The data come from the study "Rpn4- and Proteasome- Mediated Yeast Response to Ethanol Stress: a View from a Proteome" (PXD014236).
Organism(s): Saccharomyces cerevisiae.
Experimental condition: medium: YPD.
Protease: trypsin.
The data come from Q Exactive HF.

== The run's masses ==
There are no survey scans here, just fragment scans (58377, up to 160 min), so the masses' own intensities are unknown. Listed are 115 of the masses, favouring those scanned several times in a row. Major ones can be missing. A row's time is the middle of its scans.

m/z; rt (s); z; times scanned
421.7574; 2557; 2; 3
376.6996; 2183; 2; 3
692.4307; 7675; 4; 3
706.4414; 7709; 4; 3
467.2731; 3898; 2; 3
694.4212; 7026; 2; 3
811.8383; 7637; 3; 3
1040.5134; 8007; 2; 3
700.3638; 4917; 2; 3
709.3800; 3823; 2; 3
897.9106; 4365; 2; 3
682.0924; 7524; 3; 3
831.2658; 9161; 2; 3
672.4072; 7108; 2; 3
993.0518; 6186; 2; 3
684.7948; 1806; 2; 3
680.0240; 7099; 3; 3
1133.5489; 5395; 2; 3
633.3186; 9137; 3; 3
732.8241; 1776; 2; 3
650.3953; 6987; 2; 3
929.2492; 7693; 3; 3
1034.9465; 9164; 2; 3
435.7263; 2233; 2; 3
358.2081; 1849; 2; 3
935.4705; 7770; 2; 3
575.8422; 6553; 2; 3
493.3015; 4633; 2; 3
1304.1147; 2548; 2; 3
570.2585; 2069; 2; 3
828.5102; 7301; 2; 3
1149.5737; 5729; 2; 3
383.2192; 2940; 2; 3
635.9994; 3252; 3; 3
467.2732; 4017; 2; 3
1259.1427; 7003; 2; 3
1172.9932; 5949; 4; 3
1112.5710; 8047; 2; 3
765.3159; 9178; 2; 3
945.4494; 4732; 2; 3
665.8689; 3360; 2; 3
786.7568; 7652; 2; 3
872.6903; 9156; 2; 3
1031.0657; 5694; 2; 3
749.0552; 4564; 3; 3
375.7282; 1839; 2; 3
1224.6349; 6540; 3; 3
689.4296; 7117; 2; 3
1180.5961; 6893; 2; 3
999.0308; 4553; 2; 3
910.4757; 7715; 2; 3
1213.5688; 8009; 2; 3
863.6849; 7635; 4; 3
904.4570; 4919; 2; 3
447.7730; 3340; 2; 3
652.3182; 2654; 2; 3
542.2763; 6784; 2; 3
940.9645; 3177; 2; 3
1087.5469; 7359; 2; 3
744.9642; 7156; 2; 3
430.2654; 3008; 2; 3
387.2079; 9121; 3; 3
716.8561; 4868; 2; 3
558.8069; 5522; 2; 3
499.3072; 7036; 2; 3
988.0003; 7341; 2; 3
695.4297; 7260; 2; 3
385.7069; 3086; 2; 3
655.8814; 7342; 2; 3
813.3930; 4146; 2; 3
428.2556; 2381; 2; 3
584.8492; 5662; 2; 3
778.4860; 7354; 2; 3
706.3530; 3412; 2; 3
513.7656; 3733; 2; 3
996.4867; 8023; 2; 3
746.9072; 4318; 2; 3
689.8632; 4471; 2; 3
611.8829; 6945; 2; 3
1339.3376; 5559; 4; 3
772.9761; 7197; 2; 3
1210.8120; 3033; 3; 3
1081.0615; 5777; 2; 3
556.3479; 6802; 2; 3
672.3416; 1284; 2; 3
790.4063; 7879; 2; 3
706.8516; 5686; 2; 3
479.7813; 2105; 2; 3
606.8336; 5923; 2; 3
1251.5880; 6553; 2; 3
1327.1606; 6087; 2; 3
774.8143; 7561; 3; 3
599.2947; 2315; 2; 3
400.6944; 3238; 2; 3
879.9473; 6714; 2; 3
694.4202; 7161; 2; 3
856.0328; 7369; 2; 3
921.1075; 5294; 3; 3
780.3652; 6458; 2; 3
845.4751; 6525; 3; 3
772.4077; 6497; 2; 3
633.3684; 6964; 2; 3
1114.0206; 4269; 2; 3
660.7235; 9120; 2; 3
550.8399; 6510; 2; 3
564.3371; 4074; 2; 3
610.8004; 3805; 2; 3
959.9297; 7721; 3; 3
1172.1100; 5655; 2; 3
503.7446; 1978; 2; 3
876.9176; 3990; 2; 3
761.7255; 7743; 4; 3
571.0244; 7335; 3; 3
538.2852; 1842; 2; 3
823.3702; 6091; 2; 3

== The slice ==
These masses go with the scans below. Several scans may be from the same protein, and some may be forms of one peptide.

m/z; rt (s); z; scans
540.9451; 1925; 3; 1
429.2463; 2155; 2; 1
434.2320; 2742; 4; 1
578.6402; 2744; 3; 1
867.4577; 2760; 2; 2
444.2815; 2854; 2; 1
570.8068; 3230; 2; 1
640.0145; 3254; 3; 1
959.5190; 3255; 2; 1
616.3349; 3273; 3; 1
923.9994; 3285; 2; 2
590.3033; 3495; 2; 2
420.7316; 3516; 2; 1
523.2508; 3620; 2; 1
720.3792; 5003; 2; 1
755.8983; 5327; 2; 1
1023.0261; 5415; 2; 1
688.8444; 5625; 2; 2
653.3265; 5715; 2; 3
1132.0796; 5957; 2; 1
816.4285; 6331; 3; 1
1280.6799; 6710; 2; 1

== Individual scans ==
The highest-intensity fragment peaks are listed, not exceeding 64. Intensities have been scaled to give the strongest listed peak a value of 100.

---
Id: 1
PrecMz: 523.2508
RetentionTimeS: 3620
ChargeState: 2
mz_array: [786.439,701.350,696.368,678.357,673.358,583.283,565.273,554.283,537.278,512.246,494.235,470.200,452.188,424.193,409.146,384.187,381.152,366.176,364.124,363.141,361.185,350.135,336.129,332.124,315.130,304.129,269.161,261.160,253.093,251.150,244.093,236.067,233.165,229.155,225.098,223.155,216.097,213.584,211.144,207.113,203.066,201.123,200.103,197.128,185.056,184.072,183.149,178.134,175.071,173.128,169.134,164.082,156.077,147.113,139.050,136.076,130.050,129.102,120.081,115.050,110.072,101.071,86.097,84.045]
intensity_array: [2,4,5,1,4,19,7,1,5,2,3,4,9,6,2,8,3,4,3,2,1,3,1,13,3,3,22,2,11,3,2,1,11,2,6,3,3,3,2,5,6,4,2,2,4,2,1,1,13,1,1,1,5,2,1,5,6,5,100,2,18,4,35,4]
Peaks accounted for:
  269.161 y2 +HI
  384.187 y3 +D
  512.246 y4 +Q
  583.283 y5 +A
  696.368 y6 +I
  203.066 b2 +DS
  350.135 b3 +F
  251.150 y2-H2O
  366.176 y3-H2O
  494.235 y4-H2O
  565.273 y5-H2O
  678.357 y6-H2O
  185.056 b2-H2O
  332.124 b3-H2O
  175.071 a2
  200.103 int(AQ)
  216.097 int(QD-CO)
  225.098 int(DH-CO)
  233.165 int(FI-CO)
  244.093 int(QD)
  253.093 int(DH)
  261.160 int(FI)
  315.130 int(AQD)
  381.152 int(QDH)
  452.188 int(AQDH)
  84.045 imm(Q-NH3)
  86.097 imm(L/I)
  101.071 imm(Q)
  110.072 imm(H)
  120.081 imm(F)
Best candidate: DSFIAQDHI
P(correct): 99%
Other contenders: nothing close

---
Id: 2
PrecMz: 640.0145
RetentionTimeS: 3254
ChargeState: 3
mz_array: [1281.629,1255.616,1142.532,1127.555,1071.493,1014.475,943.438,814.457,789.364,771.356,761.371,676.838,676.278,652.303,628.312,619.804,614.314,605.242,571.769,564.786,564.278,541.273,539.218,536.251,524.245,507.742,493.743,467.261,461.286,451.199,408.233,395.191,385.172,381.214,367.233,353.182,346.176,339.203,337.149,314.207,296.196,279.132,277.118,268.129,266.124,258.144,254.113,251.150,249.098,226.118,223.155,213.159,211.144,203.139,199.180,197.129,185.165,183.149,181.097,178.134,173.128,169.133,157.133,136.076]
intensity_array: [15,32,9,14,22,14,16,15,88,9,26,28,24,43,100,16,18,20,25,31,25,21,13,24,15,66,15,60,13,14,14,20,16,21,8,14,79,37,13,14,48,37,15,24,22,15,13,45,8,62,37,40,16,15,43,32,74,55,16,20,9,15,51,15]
Peaks accounted for:
  203.139 y2 +LA
  524.245 b5
  652.303 b6 +Q
  789.364 b7 +H
  1014.475 b9 +PQ
  507.742 b9^2+
  1127.555 b10 +L
  564.278 b10^2+
  1255.616 b11 +Q
  628.312 b11^2+
  676.838 b12^2+ +P
  771.356 b7-H2O
  619.804 b11-NH3^2+
  157.133 a2
  761.371 a7
  339.203 int(PQL)
  461.286 int(PIHI)
  467.261 int(PQLQ)
Best candidate: LASDHQHPQLQPIHILA
P(correct): 99%
Other contenders: nothing close

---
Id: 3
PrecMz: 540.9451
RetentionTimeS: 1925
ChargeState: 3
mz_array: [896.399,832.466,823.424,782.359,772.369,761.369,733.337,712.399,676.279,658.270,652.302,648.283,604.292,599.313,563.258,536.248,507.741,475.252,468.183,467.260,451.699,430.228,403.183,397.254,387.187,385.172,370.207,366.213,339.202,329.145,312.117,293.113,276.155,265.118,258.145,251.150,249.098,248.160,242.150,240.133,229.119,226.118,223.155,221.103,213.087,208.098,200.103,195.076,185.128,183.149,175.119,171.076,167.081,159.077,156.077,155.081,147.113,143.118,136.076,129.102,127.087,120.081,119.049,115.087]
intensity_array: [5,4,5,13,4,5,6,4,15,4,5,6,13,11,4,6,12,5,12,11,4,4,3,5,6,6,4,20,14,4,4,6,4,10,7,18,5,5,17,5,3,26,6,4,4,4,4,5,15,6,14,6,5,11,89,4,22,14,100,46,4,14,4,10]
Peaks accounted for:
  156.077 y1 +H
  366.213 y3 +PI
  832.466 y7
  185.128 b2 +LA
  387.187 b4 +SD
  652.302 b6 +HQ
  507.741 b9^2+ +HPQ
  251.150 y2-H2O
  339.202 int(PQL)
  370.207 int(QLQ)
  403.183 int(HQH)
  467.260 int(PQLQ)
  468.183 int(SDHQ)
Best candidate: LASDHQHPQLQPIH
P(correct): 99%
Other contenders: nothing close

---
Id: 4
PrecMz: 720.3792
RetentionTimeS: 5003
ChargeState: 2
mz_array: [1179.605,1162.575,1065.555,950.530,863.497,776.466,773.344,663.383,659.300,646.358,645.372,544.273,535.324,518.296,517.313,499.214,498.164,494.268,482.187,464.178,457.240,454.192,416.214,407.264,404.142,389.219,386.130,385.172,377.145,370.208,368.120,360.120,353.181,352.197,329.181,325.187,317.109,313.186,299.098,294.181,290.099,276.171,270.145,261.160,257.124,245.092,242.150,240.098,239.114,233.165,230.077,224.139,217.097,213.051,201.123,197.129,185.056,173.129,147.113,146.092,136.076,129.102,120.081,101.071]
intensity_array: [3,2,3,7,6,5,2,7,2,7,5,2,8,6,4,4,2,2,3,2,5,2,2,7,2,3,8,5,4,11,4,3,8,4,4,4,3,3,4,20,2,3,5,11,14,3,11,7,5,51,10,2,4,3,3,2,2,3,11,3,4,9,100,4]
Peaks accounted for:
  147.113 y1 +K
  294.181 y2 +F
  407.264 y3 +I
  535.324 y4 +Q
  663.383 y5 +Q
  776.466 y6 +I
  863.497 y7 +S
  950.530 y8 +S
  1065.555 y9 +D
  1179.605 y10 +N
  261.160 b2 +LF
  129.102 y1-H2O
  276.171 y2-H2O
  517.313 y4-H2O
  518.296 y4-NH3
  646.358 y5-NH3
  1162.575 y10-NH3
  233.165 a2
  173.129 int(SI-CO)
  201.123 int(SI)
  230.077 int(ND)
  242.150 int(IQ)
  257.124 int(QQ)
  290.099 int(DSS)
  299.098 int(NDS-H2O)
  317.109 int(NDS)
  329.181 int(SIQ)
  370.208 int(IQQ)
  377.145 int(FND)
  389.219 int(QIF)
  404.142 int(NDSS)
  416.214 int(SSIQ)
  457.240 int(SIQQ)
  464.178 int(FNDS)
  101.071 imm(Q)
  120.081 imm(F)
Best candidate: LFNDSSIQQIFK
P(correct): 99%
Other contenders: nothing close

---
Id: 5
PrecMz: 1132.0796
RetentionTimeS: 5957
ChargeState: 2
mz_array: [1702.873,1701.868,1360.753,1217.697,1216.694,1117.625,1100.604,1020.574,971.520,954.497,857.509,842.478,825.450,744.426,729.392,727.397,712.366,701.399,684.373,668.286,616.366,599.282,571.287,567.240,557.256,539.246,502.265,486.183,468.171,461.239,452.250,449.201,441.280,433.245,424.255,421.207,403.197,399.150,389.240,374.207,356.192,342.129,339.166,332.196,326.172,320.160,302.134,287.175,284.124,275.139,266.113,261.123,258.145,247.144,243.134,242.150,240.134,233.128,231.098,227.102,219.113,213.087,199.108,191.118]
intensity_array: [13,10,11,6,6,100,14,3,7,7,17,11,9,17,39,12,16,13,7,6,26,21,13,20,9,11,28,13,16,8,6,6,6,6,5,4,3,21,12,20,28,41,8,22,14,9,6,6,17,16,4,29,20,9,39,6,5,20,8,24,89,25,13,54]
Peaks accounted for:
  389.240 y3 +IEK
  616.366 y5 +NL
  744.426 y6 +Q
  857.509 y7 +L
  1020.574 y8 +Y
  1117.625 y9 +P
  1216.694 y10 +V
  1360.753 y12 +GS
  1701.868 y15 +PED
  219.113 b2 +AF
  332.196 b3 +I
  461.239 b4 +E
  258.145 y2-H2O
  727.397 y6-NH3
  1100.604 y9-NH3
  729.392 y13-H2O^2+
  191.118 a2
  433.245 a4
  199.108 int(TP)
  213.087 int(ET-H2O)
  227.102 int(PE)
  231.098 int(ET)
  233.128 int(PY-CO)
  242.150 int(LQ)
  243.134 int(IE)
  261.123 int(PY)
  342.129 int(PED)
  356.192 int(LQN)
  374.207 int(PYL)
  399.150 int(PEDG)
  486.183 int(PEDGS)
  502.265 int(PYLQ)
  1217.697 y10 13C
  1702.873 y15 13C
Best candidate: AFIETPEDGSVPYLQNLIEK
P(correct): 99%
Other contenders: nothing close

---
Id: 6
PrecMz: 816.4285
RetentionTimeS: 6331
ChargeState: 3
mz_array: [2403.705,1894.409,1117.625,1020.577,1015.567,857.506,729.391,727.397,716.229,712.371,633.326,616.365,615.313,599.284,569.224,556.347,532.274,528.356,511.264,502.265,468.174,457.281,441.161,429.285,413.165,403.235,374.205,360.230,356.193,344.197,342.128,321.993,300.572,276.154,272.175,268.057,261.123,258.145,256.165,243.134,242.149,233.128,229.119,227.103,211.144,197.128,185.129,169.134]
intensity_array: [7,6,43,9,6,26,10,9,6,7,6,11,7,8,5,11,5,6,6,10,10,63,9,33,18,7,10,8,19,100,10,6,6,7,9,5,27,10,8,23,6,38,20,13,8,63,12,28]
Against scan 5, this peptide measures about 184.12 Da heavier. The peaks in common include that scan's y5, y7, y8 and y9. Moved by the same mass: scan 5's b2 to 403.235 (b4 here).
Peaks accounted for:
  276.154 y2 +EK
  616.365 y5 +NLI
  857.506 y7 +LQ
  1020.577 y8 +Y
  1117.625 y9 +P
  185.129 b2 +LA
  256.165 b3 +A
  403.235 b4 +F
  258.145 y2-H2O
  727.397 y6-NH3
  729.391 y13-H2O^2+
Best candidate: LAAFIETPEDGSVPYLQNLIEK
P(correct): 90%
Other contenders: nothing close

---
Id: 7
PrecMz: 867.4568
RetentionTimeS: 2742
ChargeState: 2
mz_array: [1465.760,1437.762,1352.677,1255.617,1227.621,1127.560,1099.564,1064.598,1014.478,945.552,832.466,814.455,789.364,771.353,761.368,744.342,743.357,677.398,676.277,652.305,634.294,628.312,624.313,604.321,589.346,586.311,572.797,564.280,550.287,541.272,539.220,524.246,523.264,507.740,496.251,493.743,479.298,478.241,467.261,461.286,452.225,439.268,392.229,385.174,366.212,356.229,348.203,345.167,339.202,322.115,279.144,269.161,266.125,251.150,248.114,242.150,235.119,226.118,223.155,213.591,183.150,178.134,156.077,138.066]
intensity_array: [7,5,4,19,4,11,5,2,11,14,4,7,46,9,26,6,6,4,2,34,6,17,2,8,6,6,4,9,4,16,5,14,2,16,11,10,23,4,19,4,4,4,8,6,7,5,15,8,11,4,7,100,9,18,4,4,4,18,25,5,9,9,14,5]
Against scan 3, this peptide measures about 113.09 Da heavier. Recurring here: scan 3's b6 and b9^2+. Shifted by that mass: scan 3's y1 to 269.161 (y2 here), y3 to 479.298 (y4 here), y7 to 945.552 (y8 here).
Peaks accounted for:
  269.161 y2 +HI
  479.298 y4 +PI
  945.552 y8
  524.246 b5
  652.305 b6 +Q
  789.364 b7 +H
  1014.478 b9 +PQ
  507.740 b9^2+
  1127.560 b10 +L
  564.280 b10^2+
  1255.617 b11 +Q
  628.312 b11^2+
  1352.677 b12 +P
  1465.760 b13 +I
  251.150 y2-H2O
  461.286 y4-H2O
  634.294 b6-H2O
  771.353 b7-H2O
  496.251 a5
  624.313 a6
  761.368 a7
  1099.564 a10
  1227.621 a11
  1437.762 a13
  226.118 int(PQ)
  235.119 int(HP)
  242.150 int(QL)
  266.125 int(HQ)
  339.202 int(PQL)
  348.203 int(PIH)
  467.261 int(PQLQ)
  677.398 int(PQLQPI)
Best candidate: LASDHQHPQLQPIHI
P(correct): 99%
Other contenders: nothing close

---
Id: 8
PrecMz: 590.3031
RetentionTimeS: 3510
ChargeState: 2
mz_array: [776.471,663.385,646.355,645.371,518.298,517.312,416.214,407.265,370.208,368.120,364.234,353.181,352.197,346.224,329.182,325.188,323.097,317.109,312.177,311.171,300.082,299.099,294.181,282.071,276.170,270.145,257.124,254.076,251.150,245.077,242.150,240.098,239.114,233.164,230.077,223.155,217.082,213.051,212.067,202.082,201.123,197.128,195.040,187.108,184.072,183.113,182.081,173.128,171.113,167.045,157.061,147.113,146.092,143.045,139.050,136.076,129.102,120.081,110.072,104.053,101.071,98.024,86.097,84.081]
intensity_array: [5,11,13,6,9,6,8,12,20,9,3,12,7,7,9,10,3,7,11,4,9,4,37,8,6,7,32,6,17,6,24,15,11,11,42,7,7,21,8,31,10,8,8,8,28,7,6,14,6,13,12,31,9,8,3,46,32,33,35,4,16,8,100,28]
Relative to scan 4, this peptide measures about 260.15 Da lighter. Recurring here: scan 4's y1, y2, y3, y5 and y6.
Peaks accounted for:
  147.113 y1 +K
  294.181 y2 +F
  407.265 y3 +I
  663.385 y5 +QQ
  776.471 y6 +I
  230.077 b2 +ND
  317.109 b3 +S
  129.102 y1-H2O
  276.170 y2-H2O
  517.312 y4-H2O
  518.298 y4-NH3
  646.355 y5-NH3
  212.067 b2-H2O
  213.051 b2-NH3
  299.099 b3-H2O
  300.082 b3-NH3
  202.082 a2
  311.171 int(SIQ-H2O)
  329.182 int(SIQ)
  370.208 int(IQQ)
  416.214 int(SSIQ)
  84.081 imm(K-NH3)
  86.097 imm(L/I)
  101.071 imm(Q)
  120.081 imm(F)
Best candidate: NDSSIQQIFK
P(correct): 99%
Other contenders: nothing close

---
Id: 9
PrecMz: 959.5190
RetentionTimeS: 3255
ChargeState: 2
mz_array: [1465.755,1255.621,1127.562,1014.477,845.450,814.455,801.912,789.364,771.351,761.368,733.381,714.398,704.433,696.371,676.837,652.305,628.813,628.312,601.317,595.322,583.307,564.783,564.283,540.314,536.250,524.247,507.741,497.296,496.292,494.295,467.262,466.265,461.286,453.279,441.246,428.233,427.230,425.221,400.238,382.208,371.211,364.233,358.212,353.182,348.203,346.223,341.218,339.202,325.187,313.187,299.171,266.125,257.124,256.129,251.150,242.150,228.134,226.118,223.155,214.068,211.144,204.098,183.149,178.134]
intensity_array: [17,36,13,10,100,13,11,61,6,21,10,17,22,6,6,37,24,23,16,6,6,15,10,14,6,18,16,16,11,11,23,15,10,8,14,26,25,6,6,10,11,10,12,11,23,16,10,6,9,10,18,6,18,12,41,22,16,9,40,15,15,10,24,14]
The same neutral mass as scan 2, in a different charge state and at about the same time. The peaks in common include scan 2's b7, b9, b9^2+, b10, b10^2+, b11, b11^2+ and b12^2+.
Peaks accounted for:
  453.279 y4
  524.247 b5
  652.305 b6 +Q
  789.364 b7 +H
  1014.477 b9 +PQ
  507.741 b9^2+
  1127.562 b10 +L
  564.283 b10^2+
  1255.621 b11 +Q
  628.312 b11^2+
  676.837 b12^2+ +P
  1465.755 b13 +I
  733.381 b13^2+
  801.912 b14^2+ +H
  771.351 b7-H2O
  761.368 a7
  339.202 int(PQL)
  348.203 int(PIH)
  364.233 int(IHI)
  461.286 int(PIHI)
  467.262 int(PQLQ)
  628.813 b11^2+ 13C
Best candidate: LASDHQHPQLQPIHILA
P(correct): 99%
Other contenders: nothing close

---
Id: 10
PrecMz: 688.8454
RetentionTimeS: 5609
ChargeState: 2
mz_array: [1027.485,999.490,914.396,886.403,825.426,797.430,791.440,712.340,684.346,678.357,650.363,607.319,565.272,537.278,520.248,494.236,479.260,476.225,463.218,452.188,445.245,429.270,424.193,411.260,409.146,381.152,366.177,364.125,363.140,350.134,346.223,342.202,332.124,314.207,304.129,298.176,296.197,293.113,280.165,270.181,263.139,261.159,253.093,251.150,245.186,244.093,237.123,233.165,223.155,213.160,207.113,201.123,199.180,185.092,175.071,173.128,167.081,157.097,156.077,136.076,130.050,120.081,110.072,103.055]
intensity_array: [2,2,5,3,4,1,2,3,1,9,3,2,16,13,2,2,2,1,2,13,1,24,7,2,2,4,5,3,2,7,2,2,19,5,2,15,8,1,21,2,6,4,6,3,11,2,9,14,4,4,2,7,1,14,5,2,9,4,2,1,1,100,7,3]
Peaks accounted for:
  237.123 y2 +FA
  350.134 b3 +DSF
  463.218 b4 +I
  914.396 b8
  1027.485 b9 +I
  825.426 y7-H2O
  332.124 b3-H2O
  175.071 a2
  886.403 a8
  999.490 a9
  366.177 int(DHI)
  381.152 int(QDH)
  452.188 int(AQDH)
  479.260 int(DHIL)
  494.236 int(QDHI)
  110.072 imm(H)
  120.081 imm(F)
Best candidate: DSFIAQDHILFA
P(correct): 65%
Other contenders: nothing close

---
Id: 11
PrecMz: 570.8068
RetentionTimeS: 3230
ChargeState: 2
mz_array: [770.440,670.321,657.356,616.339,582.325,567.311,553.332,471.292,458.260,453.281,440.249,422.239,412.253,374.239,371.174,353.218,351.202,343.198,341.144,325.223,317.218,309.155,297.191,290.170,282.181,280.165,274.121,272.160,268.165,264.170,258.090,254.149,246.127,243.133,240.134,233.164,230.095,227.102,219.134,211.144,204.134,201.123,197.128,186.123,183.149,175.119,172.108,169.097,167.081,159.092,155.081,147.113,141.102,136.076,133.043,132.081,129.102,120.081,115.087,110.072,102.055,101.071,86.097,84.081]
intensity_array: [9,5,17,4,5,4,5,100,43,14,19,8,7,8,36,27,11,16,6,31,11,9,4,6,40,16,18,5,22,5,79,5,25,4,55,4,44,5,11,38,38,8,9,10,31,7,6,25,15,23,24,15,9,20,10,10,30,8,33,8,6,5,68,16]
Peaks accounted for:
  147.113 y1 +K
  204.134 y2 +G
  317.218 y3 +I
  374.239 y4 +G
  471.292 y5 +P
  657.356 y7 +GE
  770.440 y8 +I
  258.090 b2 +PC[Carbamidomethyl]
  371.174 b3 +L
  670.321 b6 +IGE
  129.102 y1-H2O
  186.123 y2-H2O
  582.325 y6-H2O
  230.095 a2
  268.165 int(PGI)
  341.144 int(GEPG)
  84.081 imm(K-NH3)
  86.097 imm(L/I)
  102.055 imm(E)
  133.043 imm(C(cam))
Best candidate: PC[Carbamidomethyl]LIGEPGIGK
P(correct): 99%
Other contenders: nothing close

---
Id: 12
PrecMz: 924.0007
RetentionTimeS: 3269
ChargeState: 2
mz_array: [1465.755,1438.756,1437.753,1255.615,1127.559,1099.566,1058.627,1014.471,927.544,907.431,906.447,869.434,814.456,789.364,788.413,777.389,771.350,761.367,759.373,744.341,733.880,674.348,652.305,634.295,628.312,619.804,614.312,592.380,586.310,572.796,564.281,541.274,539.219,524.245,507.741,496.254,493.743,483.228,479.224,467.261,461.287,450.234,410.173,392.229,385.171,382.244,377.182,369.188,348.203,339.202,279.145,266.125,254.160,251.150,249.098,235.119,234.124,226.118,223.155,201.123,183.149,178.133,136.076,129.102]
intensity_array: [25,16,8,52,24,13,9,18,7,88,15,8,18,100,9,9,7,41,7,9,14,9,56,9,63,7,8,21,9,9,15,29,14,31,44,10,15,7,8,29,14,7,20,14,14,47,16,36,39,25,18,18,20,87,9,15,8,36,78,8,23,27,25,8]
Relative to scan 2, the neutral mass is about 71.03 Da lighter. Shared peaks include scan 2's b6, b7, b9, b9^2+, b10, b10^2+, b11 and b11^2+.
Peaks accounted for:
  382.244 y3 +HIL
  592.380 y5 +PI
  1058.627 y9
  788.413 y13^2+
  524.245 b5
  652.305 b6 +Q
  789.364 b7 +H
  1014.471 b9 +PQ
  507.741 b9^2+
  1127.559 b10 +L
  564.281 b10^2+
  1255.615 b11 +Q
  628.312 b11^2+
  1465.755 b13 +PI
  634.295 b6-H2O
  771.350 b7-H2O
  619.804 b11-NH3^2+
  496.254 a5
  761.367 a7
  1099.566 a10
  1437.753 a13
  339.202 int(PQL)
  348.203 int(PIH)
  461.287 int(PIHI)
  467.261 int(PQLQ)
Best candidate: LASDHQHPQLQPIHIL
P(correct): 98%
Other contenders: nothing close

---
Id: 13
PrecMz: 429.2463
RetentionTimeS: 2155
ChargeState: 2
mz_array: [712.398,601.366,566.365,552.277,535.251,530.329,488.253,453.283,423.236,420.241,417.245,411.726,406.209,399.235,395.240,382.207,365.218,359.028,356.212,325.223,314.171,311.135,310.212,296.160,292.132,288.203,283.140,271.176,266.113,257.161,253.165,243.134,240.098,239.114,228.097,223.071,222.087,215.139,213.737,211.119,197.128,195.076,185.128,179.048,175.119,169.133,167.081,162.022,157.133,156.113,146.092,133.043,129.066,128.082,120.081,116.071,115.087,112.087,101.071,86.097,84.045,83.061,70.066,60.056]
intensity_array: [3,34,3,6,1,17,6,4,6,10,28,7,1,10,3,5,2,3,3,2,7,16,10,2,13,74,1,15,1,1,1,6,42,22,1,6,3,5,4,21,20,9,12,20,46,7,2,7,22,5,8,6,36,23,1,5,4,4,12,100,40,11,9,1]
Peaks accounted for:
  175.119 y1 +R
  288.203 y2 +L
  417.245 y3 +E
  530.329 y4 +L
  601.366 y5 +A
  365.218 y6^2+ +Q
  271.176 y2-NH3
  399.235 y3-H2O
  712.398 y6-NH3
  356.212 y6-H2O^2+
  239.114 b2-H2O
  240.098 b2-NH3
  311.135 b3-NH3
  423.236 b4-H2O
  552.277 b5-H2O
  101.071 a1
  420.241 precursor-H2O^2+
  157.133 int(AL-CO)
  185.128 int(AL)
  215.139 int(LE-CO)
  243.134 int(LE)
  296.160 int(ALE-H2O)
  314.171 int(ALE)
  84.045 imm(E-H2O)
  86.097 imm(L/I)
  112.087 imm(R-NH3)
Best candidate: QQALELR
P(correct): 99%
Other contenders: nothing close

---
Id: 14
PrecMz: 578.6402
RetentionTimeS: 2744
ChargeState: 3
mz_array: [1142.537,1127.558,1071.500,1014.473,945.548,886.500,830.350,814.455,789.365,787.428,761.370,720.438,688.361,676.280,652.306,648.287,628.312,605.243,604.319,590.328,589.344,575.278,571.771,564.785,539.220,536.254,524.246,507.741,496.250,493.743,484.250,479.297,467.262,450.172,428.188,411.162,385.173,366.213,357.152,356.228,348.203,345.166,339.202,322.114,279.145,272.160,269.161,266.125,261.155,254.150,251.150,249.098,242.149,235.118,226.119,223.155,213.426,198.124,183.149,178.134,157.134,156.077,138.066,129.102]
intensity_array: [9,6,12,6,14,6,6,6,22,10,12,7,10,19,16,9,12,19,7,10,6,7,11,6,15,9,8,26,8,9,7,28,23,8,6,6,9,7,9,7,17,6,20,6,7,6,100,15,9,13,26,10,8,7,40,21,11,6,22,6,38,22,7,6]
The same neutral mass as scan 7, in a different charge state and at about the same time. Recurring here: scan 7's b7, b9, b9^2+, b10, b11^2+, y2, y4 and y8.
Peaks accounted for:
  269.161 y2 +HI
  479.297 y4 +PI
  720.438 y6 +LQ
  945.548 y8 +PQ
  272.160 b3 +LAS
  524.246 b5 +DH
  652.306 b6 +Q
  789.365 b7 +H
  1014.473 b9 +PQ
  507.741 b9^2+
  1127.558 b10 +L
  628.312 b11^2+ +Q
  251.150 y2-H2O
  590.328 y5-NH3
  254.150 b3-H2O
  157.134 a2
  496.250 a5
  761.370 a7
  339.202 int(PQL)
  348.203 int(PIH)
  411.162 int(ASDH)
  467.262 int(PQLQ)
Best candidate: LASDHQHPQLQPIHI
P(correct): 99%
Other contenders: nothing close

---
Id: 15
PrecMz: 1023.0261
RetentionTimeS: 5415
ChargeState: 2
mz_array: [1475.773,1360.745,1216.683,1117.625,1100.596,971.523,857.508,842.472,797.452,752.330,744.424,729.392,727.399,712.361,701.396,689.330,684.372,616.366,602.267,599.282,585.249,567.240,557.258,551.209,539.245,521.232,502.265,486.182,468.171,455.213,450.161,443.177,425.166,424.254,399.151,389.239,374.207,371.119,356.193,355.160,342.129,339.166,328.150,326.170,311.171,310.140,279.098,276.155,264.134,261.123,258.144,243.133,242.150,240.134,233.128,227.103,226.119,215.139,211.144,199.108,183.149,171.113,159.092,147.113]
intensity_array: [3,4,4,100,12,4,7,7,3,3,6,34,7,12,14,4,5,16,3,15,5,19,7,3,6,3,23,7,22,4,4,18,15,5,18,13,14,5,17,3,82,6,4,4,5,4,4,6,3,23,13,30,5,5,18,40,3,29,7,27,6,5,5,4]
Compared with scan 5, this peptide measures about 218.11 Da lighter. The peaks in common include scan 5's y3, y5, y6, y7, y9, y10 and y12. Shifted by that mass: scan 5's b4 to 243.133 (b2 here).
Peaks accounted for:
  147.113 y1 +K
  276.155 y2 +E
  389.239 y3 +I
  616.366 y5 +NL
  744.424 y6 +Q
  857.508 y7 +L
  1117.625 y9 +PY
  1216.683 y10 +V
  1360.745 y12 +GS
  1475.773 y13 +D
  243.133 b2 +IE
  258.144 y2-H2O
  727.399 y6-NH3
  1100.596 y9-NH3
  326.170 b3-H2O
  215.139 a2
  310.140 int(ETP-H2O)
  328.150 int(ETP)
  342.129 int(PED)
  356.193 int(LQN)
  374.207 int(PYL)
  399.151 int(PEDG)
  443.177 int(TPED)
  486.182 int(PEDGS)
  502.265 int(PYLQ)
  585.249 int(PEDGSV)
  729.392 int(PYLQNL)
Best candidate: IETPEDGSVPYLQNLIEK
P(correct): 99%
Other contenders: nothing close

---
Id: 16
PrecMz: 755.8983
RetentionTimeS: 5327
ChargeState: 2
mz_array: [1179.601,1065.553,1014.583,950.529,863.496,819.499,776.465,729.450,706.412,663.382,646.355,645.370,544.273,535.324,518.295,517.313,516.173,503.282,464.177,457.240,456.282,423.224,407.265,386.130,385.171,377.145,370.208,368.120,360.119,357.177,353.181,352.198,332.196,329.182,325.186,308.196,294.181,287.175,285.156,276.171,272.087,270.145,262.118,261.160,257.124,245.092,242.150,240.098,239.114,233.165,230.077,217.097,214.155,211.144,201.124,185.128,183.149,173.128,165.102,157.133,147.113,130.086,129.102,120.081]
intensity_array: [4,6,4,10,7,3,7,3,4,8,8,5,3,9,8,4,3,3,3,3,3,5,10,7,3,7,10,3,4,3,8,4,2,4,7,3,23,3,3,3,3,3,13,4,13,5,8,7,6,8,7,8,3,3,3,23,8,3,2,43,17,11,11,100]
Relative to scan 4, the neutral mass is about 71.04 Da heavier. Shared peaks include that scan's y3, y4, y5, y6, y7, y8, y9 and y10. Moved by the same mass: scan 4's b2 to 332.196 (b3 here).
Peaks accounted for:
  147.113 y1 +K
  294.181 y2 +F
  407.265 y3 +I
  535.324 y4 +Q
  663.382 y5 +Q
  776.465 y6 +I
  863.496 y7 +S
  950.529 y8 +S
  1065.553 y9 +D
  1179.601 y10 +N
  185.128 b2 +AL
  332.196 b3 +F
  129.102 y1-H2O
  130.086 y1-NH3
  276.171 y2-H2O
  517.313 y4-H2O
  518.295 y4-NH3
  646.355 y5-NH3
  157.133 a2
  173.128 int(SI-CO)
  201.124 int(SI)
  214.155 int(IQ-CO)
  230.077 int(ND)
  233.165 int(LF-CO)
  242.150 int(IQ)
  257.124 int(QQ)
  261.160 int(LF)
  262.118 int(FN)
  329.182 int(SIQ)
  370.208 int(IQQ)
  377.145 int(FND)
  457.240 int(SIQQ)
  464.177 int(FNDS)
  120.081 imm(F)
Best candidate: ALFNDSSIQQIFK
P(correct): 99%
Other contenders: nothing close

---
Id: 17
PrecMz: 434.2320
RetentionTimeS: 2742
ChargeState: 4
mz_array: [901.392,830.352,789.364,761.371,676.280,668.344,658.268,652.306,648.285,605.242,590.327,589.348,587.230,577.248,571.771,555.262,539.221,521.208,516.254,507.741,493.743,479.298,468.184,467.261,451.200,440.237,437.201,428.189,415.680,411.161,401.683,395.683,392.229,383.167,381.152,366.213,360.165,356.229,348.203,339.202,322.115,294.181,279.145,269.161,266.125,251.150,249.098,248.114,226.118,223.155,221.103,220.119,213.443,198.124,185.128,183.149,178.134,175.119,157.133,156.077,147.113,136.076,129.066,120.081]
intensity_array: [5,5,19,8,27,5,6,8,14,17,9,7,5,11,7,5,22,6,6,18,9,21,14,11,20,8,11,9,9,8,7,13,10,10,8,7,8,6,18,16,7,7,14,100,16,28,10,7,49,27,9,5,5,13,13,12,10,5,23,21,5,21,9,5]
Same neutral mass as scan 14, in a different charge state and at about the same time. Shared peaks include that scan's b6, b7, b9^2+, y2 and y4.
Peaks accounted for:
  269.161 y2 +HI
  479.298 y4 +PI
  185.128 b2 +LA
  652.306 b6
  789.364 b7 +H
  507.741 b9^2+ +PQ
  251.150 y2-H2O
  590.327 y5-NH3
  157.133 a2
  761.371 a7
  339.202 int(PQL)
  348.203 int(PIH)
  381.152 int(DHQ)
  411.161 int(ASDH)
  467.261 int(PQLQ)
  468.184 int(SDHQ)
Best candidate: LASDHQHPQLQPIHI
P(correct): 90%
Other contenders: nothing close

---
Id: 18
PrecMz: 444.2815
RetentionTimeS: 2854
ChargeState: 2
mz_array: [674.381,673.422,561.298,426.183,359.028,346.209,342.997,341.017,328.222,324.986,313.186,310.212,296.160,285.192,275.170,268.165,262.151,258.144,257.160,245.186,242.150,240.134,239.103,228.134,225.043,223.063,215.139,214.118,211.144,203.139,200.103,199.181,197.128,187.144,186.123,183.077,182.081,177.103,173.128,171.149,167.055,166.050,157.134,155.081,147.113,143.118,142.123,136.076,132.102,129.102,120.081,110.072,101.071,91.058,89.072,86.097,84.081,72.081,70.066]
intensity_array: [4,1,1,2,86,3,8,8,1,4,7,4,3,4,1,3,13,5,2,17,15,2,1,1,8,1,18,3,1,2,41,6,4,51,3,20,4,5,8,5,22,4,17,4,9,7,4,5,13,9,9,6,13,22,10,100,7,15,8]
Peaks accounted for:
  147.113 y1 +K
  275.170 y2 +Q
  346.209 y3 +A
  673.422 y6 +LTL
  215.139 b2 +TI
  328.222 b3 +L
  129.102 y1-H2O
  257.160 y2-H2O
  258.144 y2-NH3
  197.128 b2-H2O
  310.212 b3-H2O
  187.144 a2
  313.186 int(LAQ)
  84.081 imm(K-NH3)
  86.097 imm(L/I)
  101.071 imm(Q)
Best candidate: TILTLAQK
P(correct): 60%
Other contenders: nothing close

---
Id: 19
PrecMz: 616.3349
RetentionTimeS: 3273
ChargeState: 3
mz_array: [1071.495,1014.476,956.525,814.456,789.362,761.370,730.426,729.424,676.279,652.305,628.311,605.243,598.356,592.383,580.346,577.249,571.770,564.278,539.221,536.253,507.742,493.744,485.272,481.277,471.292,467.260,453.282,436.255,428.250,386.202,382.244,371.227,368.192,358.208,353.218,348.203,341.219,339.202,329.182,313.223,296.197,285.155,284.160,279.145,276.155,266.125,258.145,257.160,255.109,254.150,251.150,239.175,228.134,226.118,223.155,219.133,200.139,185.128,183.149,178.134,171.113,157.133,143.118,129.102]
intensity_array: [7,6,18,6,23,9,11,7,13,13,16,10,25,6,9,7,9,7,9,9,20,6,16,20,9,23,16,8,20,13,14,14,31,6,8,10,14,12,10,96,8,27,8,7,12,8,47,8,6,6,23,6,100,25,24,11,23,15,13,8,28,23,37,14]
The same neutral mass as scan 12, in a different charge state and at about the same time. Shared peaks include scan 12's b6, b7, b9, b9^2+, b10^2+, b11^2+, y3 and y5.
Peaks accounted for:
  382.244 y3 +HIL
  592.383 y5 +PI
  598.356 y10^2+
  185.128 b2 +LA
  652.305 b6
  789.362 b7 +H
  1014.476 b9 +PQ
  507.742 b9^2+
  564.278 b10^2+ +L
  628.311 b11^2+ +Q
  254.150 b3-H2O
  157.133 a2
  761.370 a7
Best candidate: LASDHQHPQLQPIHIL
P(correct): 85%
Other contenders: nothing close

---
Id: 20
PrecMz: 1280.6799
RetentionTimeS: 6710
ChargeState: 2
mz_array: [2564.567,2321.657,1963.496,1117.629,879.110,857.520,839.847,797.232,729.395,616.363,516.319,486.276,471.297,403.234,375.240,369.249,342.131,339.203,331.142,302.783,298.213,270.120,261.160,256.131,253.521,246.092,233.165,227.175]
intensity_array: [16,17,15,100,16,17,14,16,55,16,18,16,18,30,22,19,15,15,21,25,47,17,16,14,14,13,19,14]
Compared with scan 6, the neutral mass is about 113.08 Da heavier. Shared peaks include that scan's y5, y7 and y9. Moved by the same mass: scan 6's b2 to 298.213 (b3 here), b3 to 369.249 (b4 here), b4 to 516.319 (b5 here).
Peaks accounted for:
  616.363 y5
  857.520 y7 +LQ
  1117.629 y9 +PY
  227.175 b2 +IL
  298.213 b3 +A
  369.249 b4 +A
  516.319 b5 +F
  729.395 y13-H2O^2+
  233.165 int(FI-CO)
  261.160 int(FI)
  342.131 int(PED)
  403.234 int(LAAF)
Best candidate: ILAAFIETPEDGSVPYLQNLIEK
P(correct): 90%
Other contenders: nothing close

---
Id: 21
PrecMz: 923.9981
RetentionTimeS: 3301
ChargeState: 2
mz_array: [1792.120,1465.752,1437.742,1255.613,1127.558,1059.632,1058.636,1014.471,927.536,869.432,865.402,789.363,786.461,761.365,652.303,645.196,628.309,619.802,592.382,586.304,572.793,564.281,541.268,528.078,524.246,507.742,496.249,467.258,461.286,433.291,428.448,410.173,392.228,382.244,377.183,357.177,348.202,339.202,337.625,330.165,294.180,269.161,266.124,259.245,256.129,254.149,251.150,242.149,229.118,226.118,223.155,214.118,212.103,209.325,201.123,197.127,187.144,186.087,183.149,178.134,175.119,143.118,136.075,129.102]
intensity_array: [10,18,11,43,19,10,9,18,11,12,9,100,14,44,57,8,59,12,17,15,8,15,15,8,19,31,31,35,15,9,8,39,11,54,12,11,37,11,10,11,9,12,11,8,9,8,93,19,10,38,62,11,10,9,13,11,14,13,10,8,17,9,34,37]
The same neutral mass as scan 19, in a different charge state and at about the same time. The peaks in common include scan 19's b6, b7, b9, b9^2+, b10^2+, b11^2+, y3 and y5.
Peaks accounted for:
  382.244 y3 +HIL
  592.382 y5 +PI
  1058.636 y9
  524.246 b5
  652.303 b6 +Q
  789.363 b7 +H
  1014.471 b9 +PQ
  507.742 b9^2+
  1127.558 b10 +L
  564.281 b10^2+
  1255.613 b11 +Q
  628.309 b11^2+
  1465.752 b13 +PI
  254.149 b3-H2O
  619.802 b11-NH3^2+
  496.249 a5
  761.365 a7
  339.202 int(PQL)
  348.202 int(PIH)
  461.286 int(PIHI)
  467.258 int(PQLQ)
  1059.632 y9 13C
Best candidate: LASDHQHPQLQPIHIL
P(correct): 85%
Other contenders: nothing close

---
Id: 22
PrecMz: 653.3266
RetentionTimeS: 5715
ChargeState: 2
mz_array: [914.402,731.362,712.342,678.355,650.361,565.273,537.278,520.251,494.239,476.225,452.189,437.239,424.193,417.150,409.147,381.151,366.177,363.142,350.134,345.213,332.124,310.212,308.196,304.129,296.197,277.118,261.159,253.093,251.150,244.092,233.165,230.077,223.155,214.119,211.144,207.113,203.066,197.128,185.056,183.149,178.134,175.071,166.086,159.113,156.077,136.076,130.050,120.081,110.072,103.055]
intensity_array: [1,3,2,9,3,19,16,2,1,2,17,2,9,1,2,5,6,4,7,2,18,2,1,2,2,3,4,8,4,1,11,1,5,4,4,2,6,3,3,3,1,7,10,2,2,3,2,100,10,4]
Peaks accounted for:
  166.086 y1 +F
  203.066 b2 +DS
  350.134 b3 +F
  914.402 b8
  261.159 y2-H2O
  185.056 b2-H2O
  332.124 b3-H2O
  175.071 a2
  223.155 int(HI-CO)
  244.092 int(QD)
  251.150 int(HI)
  253.093 int(DH)
  366.177 int(DHI)
  381.151 int(QDH)
  452.189 int(AQDH)
  494.239 int(QDHI)
  110.072 imm(H)
  120.081 imm(F)
Best candidate: DSFIAQDHILF
P(correct): 50%
Other contenders: nothing close

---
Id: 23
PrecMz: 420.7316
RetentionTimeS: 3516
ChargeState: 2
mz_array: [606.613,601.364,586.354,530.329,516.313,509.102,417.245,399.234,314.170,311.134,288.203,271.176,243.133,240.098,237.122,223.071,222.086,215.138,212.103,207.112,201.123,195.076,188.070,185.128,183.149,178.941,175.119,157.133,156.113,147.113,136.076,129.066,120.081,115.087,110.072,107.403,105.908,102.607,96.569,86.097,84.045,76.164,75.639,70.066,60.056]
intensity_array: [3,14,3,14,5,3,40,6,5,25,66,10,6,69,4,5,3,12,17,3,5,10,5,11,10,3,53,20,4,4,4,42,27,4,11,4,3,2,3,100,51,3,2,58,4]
Relative to scan 13, this peptide measures about 17.03 Da lighter. Recurring here: that scan's y1, y2, y3, y4 and y5.
Peaks accounted for:
  175.119 y1 +R
  288.203 y2 +L
  417.245 y3 +E
  530.329 y4 +L
  601.364 y5 +A
  240.098 b2 +[Gln->pyro-Glu]-QQ
  311.134 b3 +A
  271.176 y2-NH3
  399.234 y3-H2O
  222.086 b2-H2O
  223.071 b2-NH3
  84.045 a1
  212.103 a2
  157.133 int(AL-CO)
  185.128 int(AL)
  215.138 int(LE-CO)
  243.133 int(LE)
  314.170 int(ALE)
  86.097 imm(L/I)
Best candidate: [Gln->pyro-Glu]-QQALELR
P(correct): 99%
Other contenders: nothing close

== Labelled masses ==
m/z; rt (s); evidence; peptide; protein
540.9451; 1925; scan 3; LASDHQHPQLQPIH; HSP104
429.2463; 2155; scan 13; QQALELR; HSP104
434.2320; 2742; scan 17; LASDHQHPQLQPIHI; HSP104
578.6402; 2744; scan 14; LASDHQHPQLQPIHI; HSP104
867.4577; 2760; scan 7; LASDHQHPQLQPIHI; HSP104
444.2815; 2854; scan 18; TILTLAQK (uncertain); HSP104, if the peptide is right
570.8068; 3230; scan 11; PC[Carbamidomethyl]LIGEPGIGK; HSP104
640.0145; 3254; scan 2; LASDHQHPQLQPIHILA; HSP104
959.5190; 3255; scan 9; LASDHQHPQLQPIHILA; HSP104
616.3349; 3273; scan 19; LASDHQHPQLQPIHIL; HSP104
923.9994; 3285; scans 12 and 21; LASDHQHPQLQPIHIL; HSP104
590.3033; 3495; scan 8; NDSSIQQIFK; HSP104
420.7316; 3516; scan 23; [Gln->pyro-Glu]-QQALELR; HSP104
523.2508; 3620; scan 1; DSFIAQDHI; HSP104
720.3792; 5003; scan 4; LFNDSSIQQIFK; HSP104
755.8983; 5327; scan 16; ALFNDSSIQQIFK; HSP104
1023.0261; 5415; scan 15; IETPEDGSVPYLQNLIEK; HSP104
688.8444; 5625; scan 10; DSFIAQDHILFA (uncertain); HSP104, if the peptide is right
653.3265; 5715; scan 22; DSFIAQDHILF (only a guess); HSP104, if the peptide is right
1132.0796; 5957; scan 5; AFIETPEDGSVPYLQNLIEK; HSP104
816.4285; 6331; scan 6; LAAFIETPEDGSVPYLQNLIEK; HSP104
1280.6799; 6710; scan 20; ILAAFIETPEDGSVPYLQNLIEK; HSP104

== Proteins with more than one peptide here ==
- Scans 1, 2, 3, 4, 5, 6, 7, 8, 9, 11, 12, 13, 14, 15, 16, 17, 19, 20, 21 and 23: 14 peptides of Heat shock protein 104 (HSP104, P31539). These scans cover residues 21-57, 108-116, 119-131, 142-148 and 208-218 of its 908 residues. Scans 10, 18 and 22 may belong here too.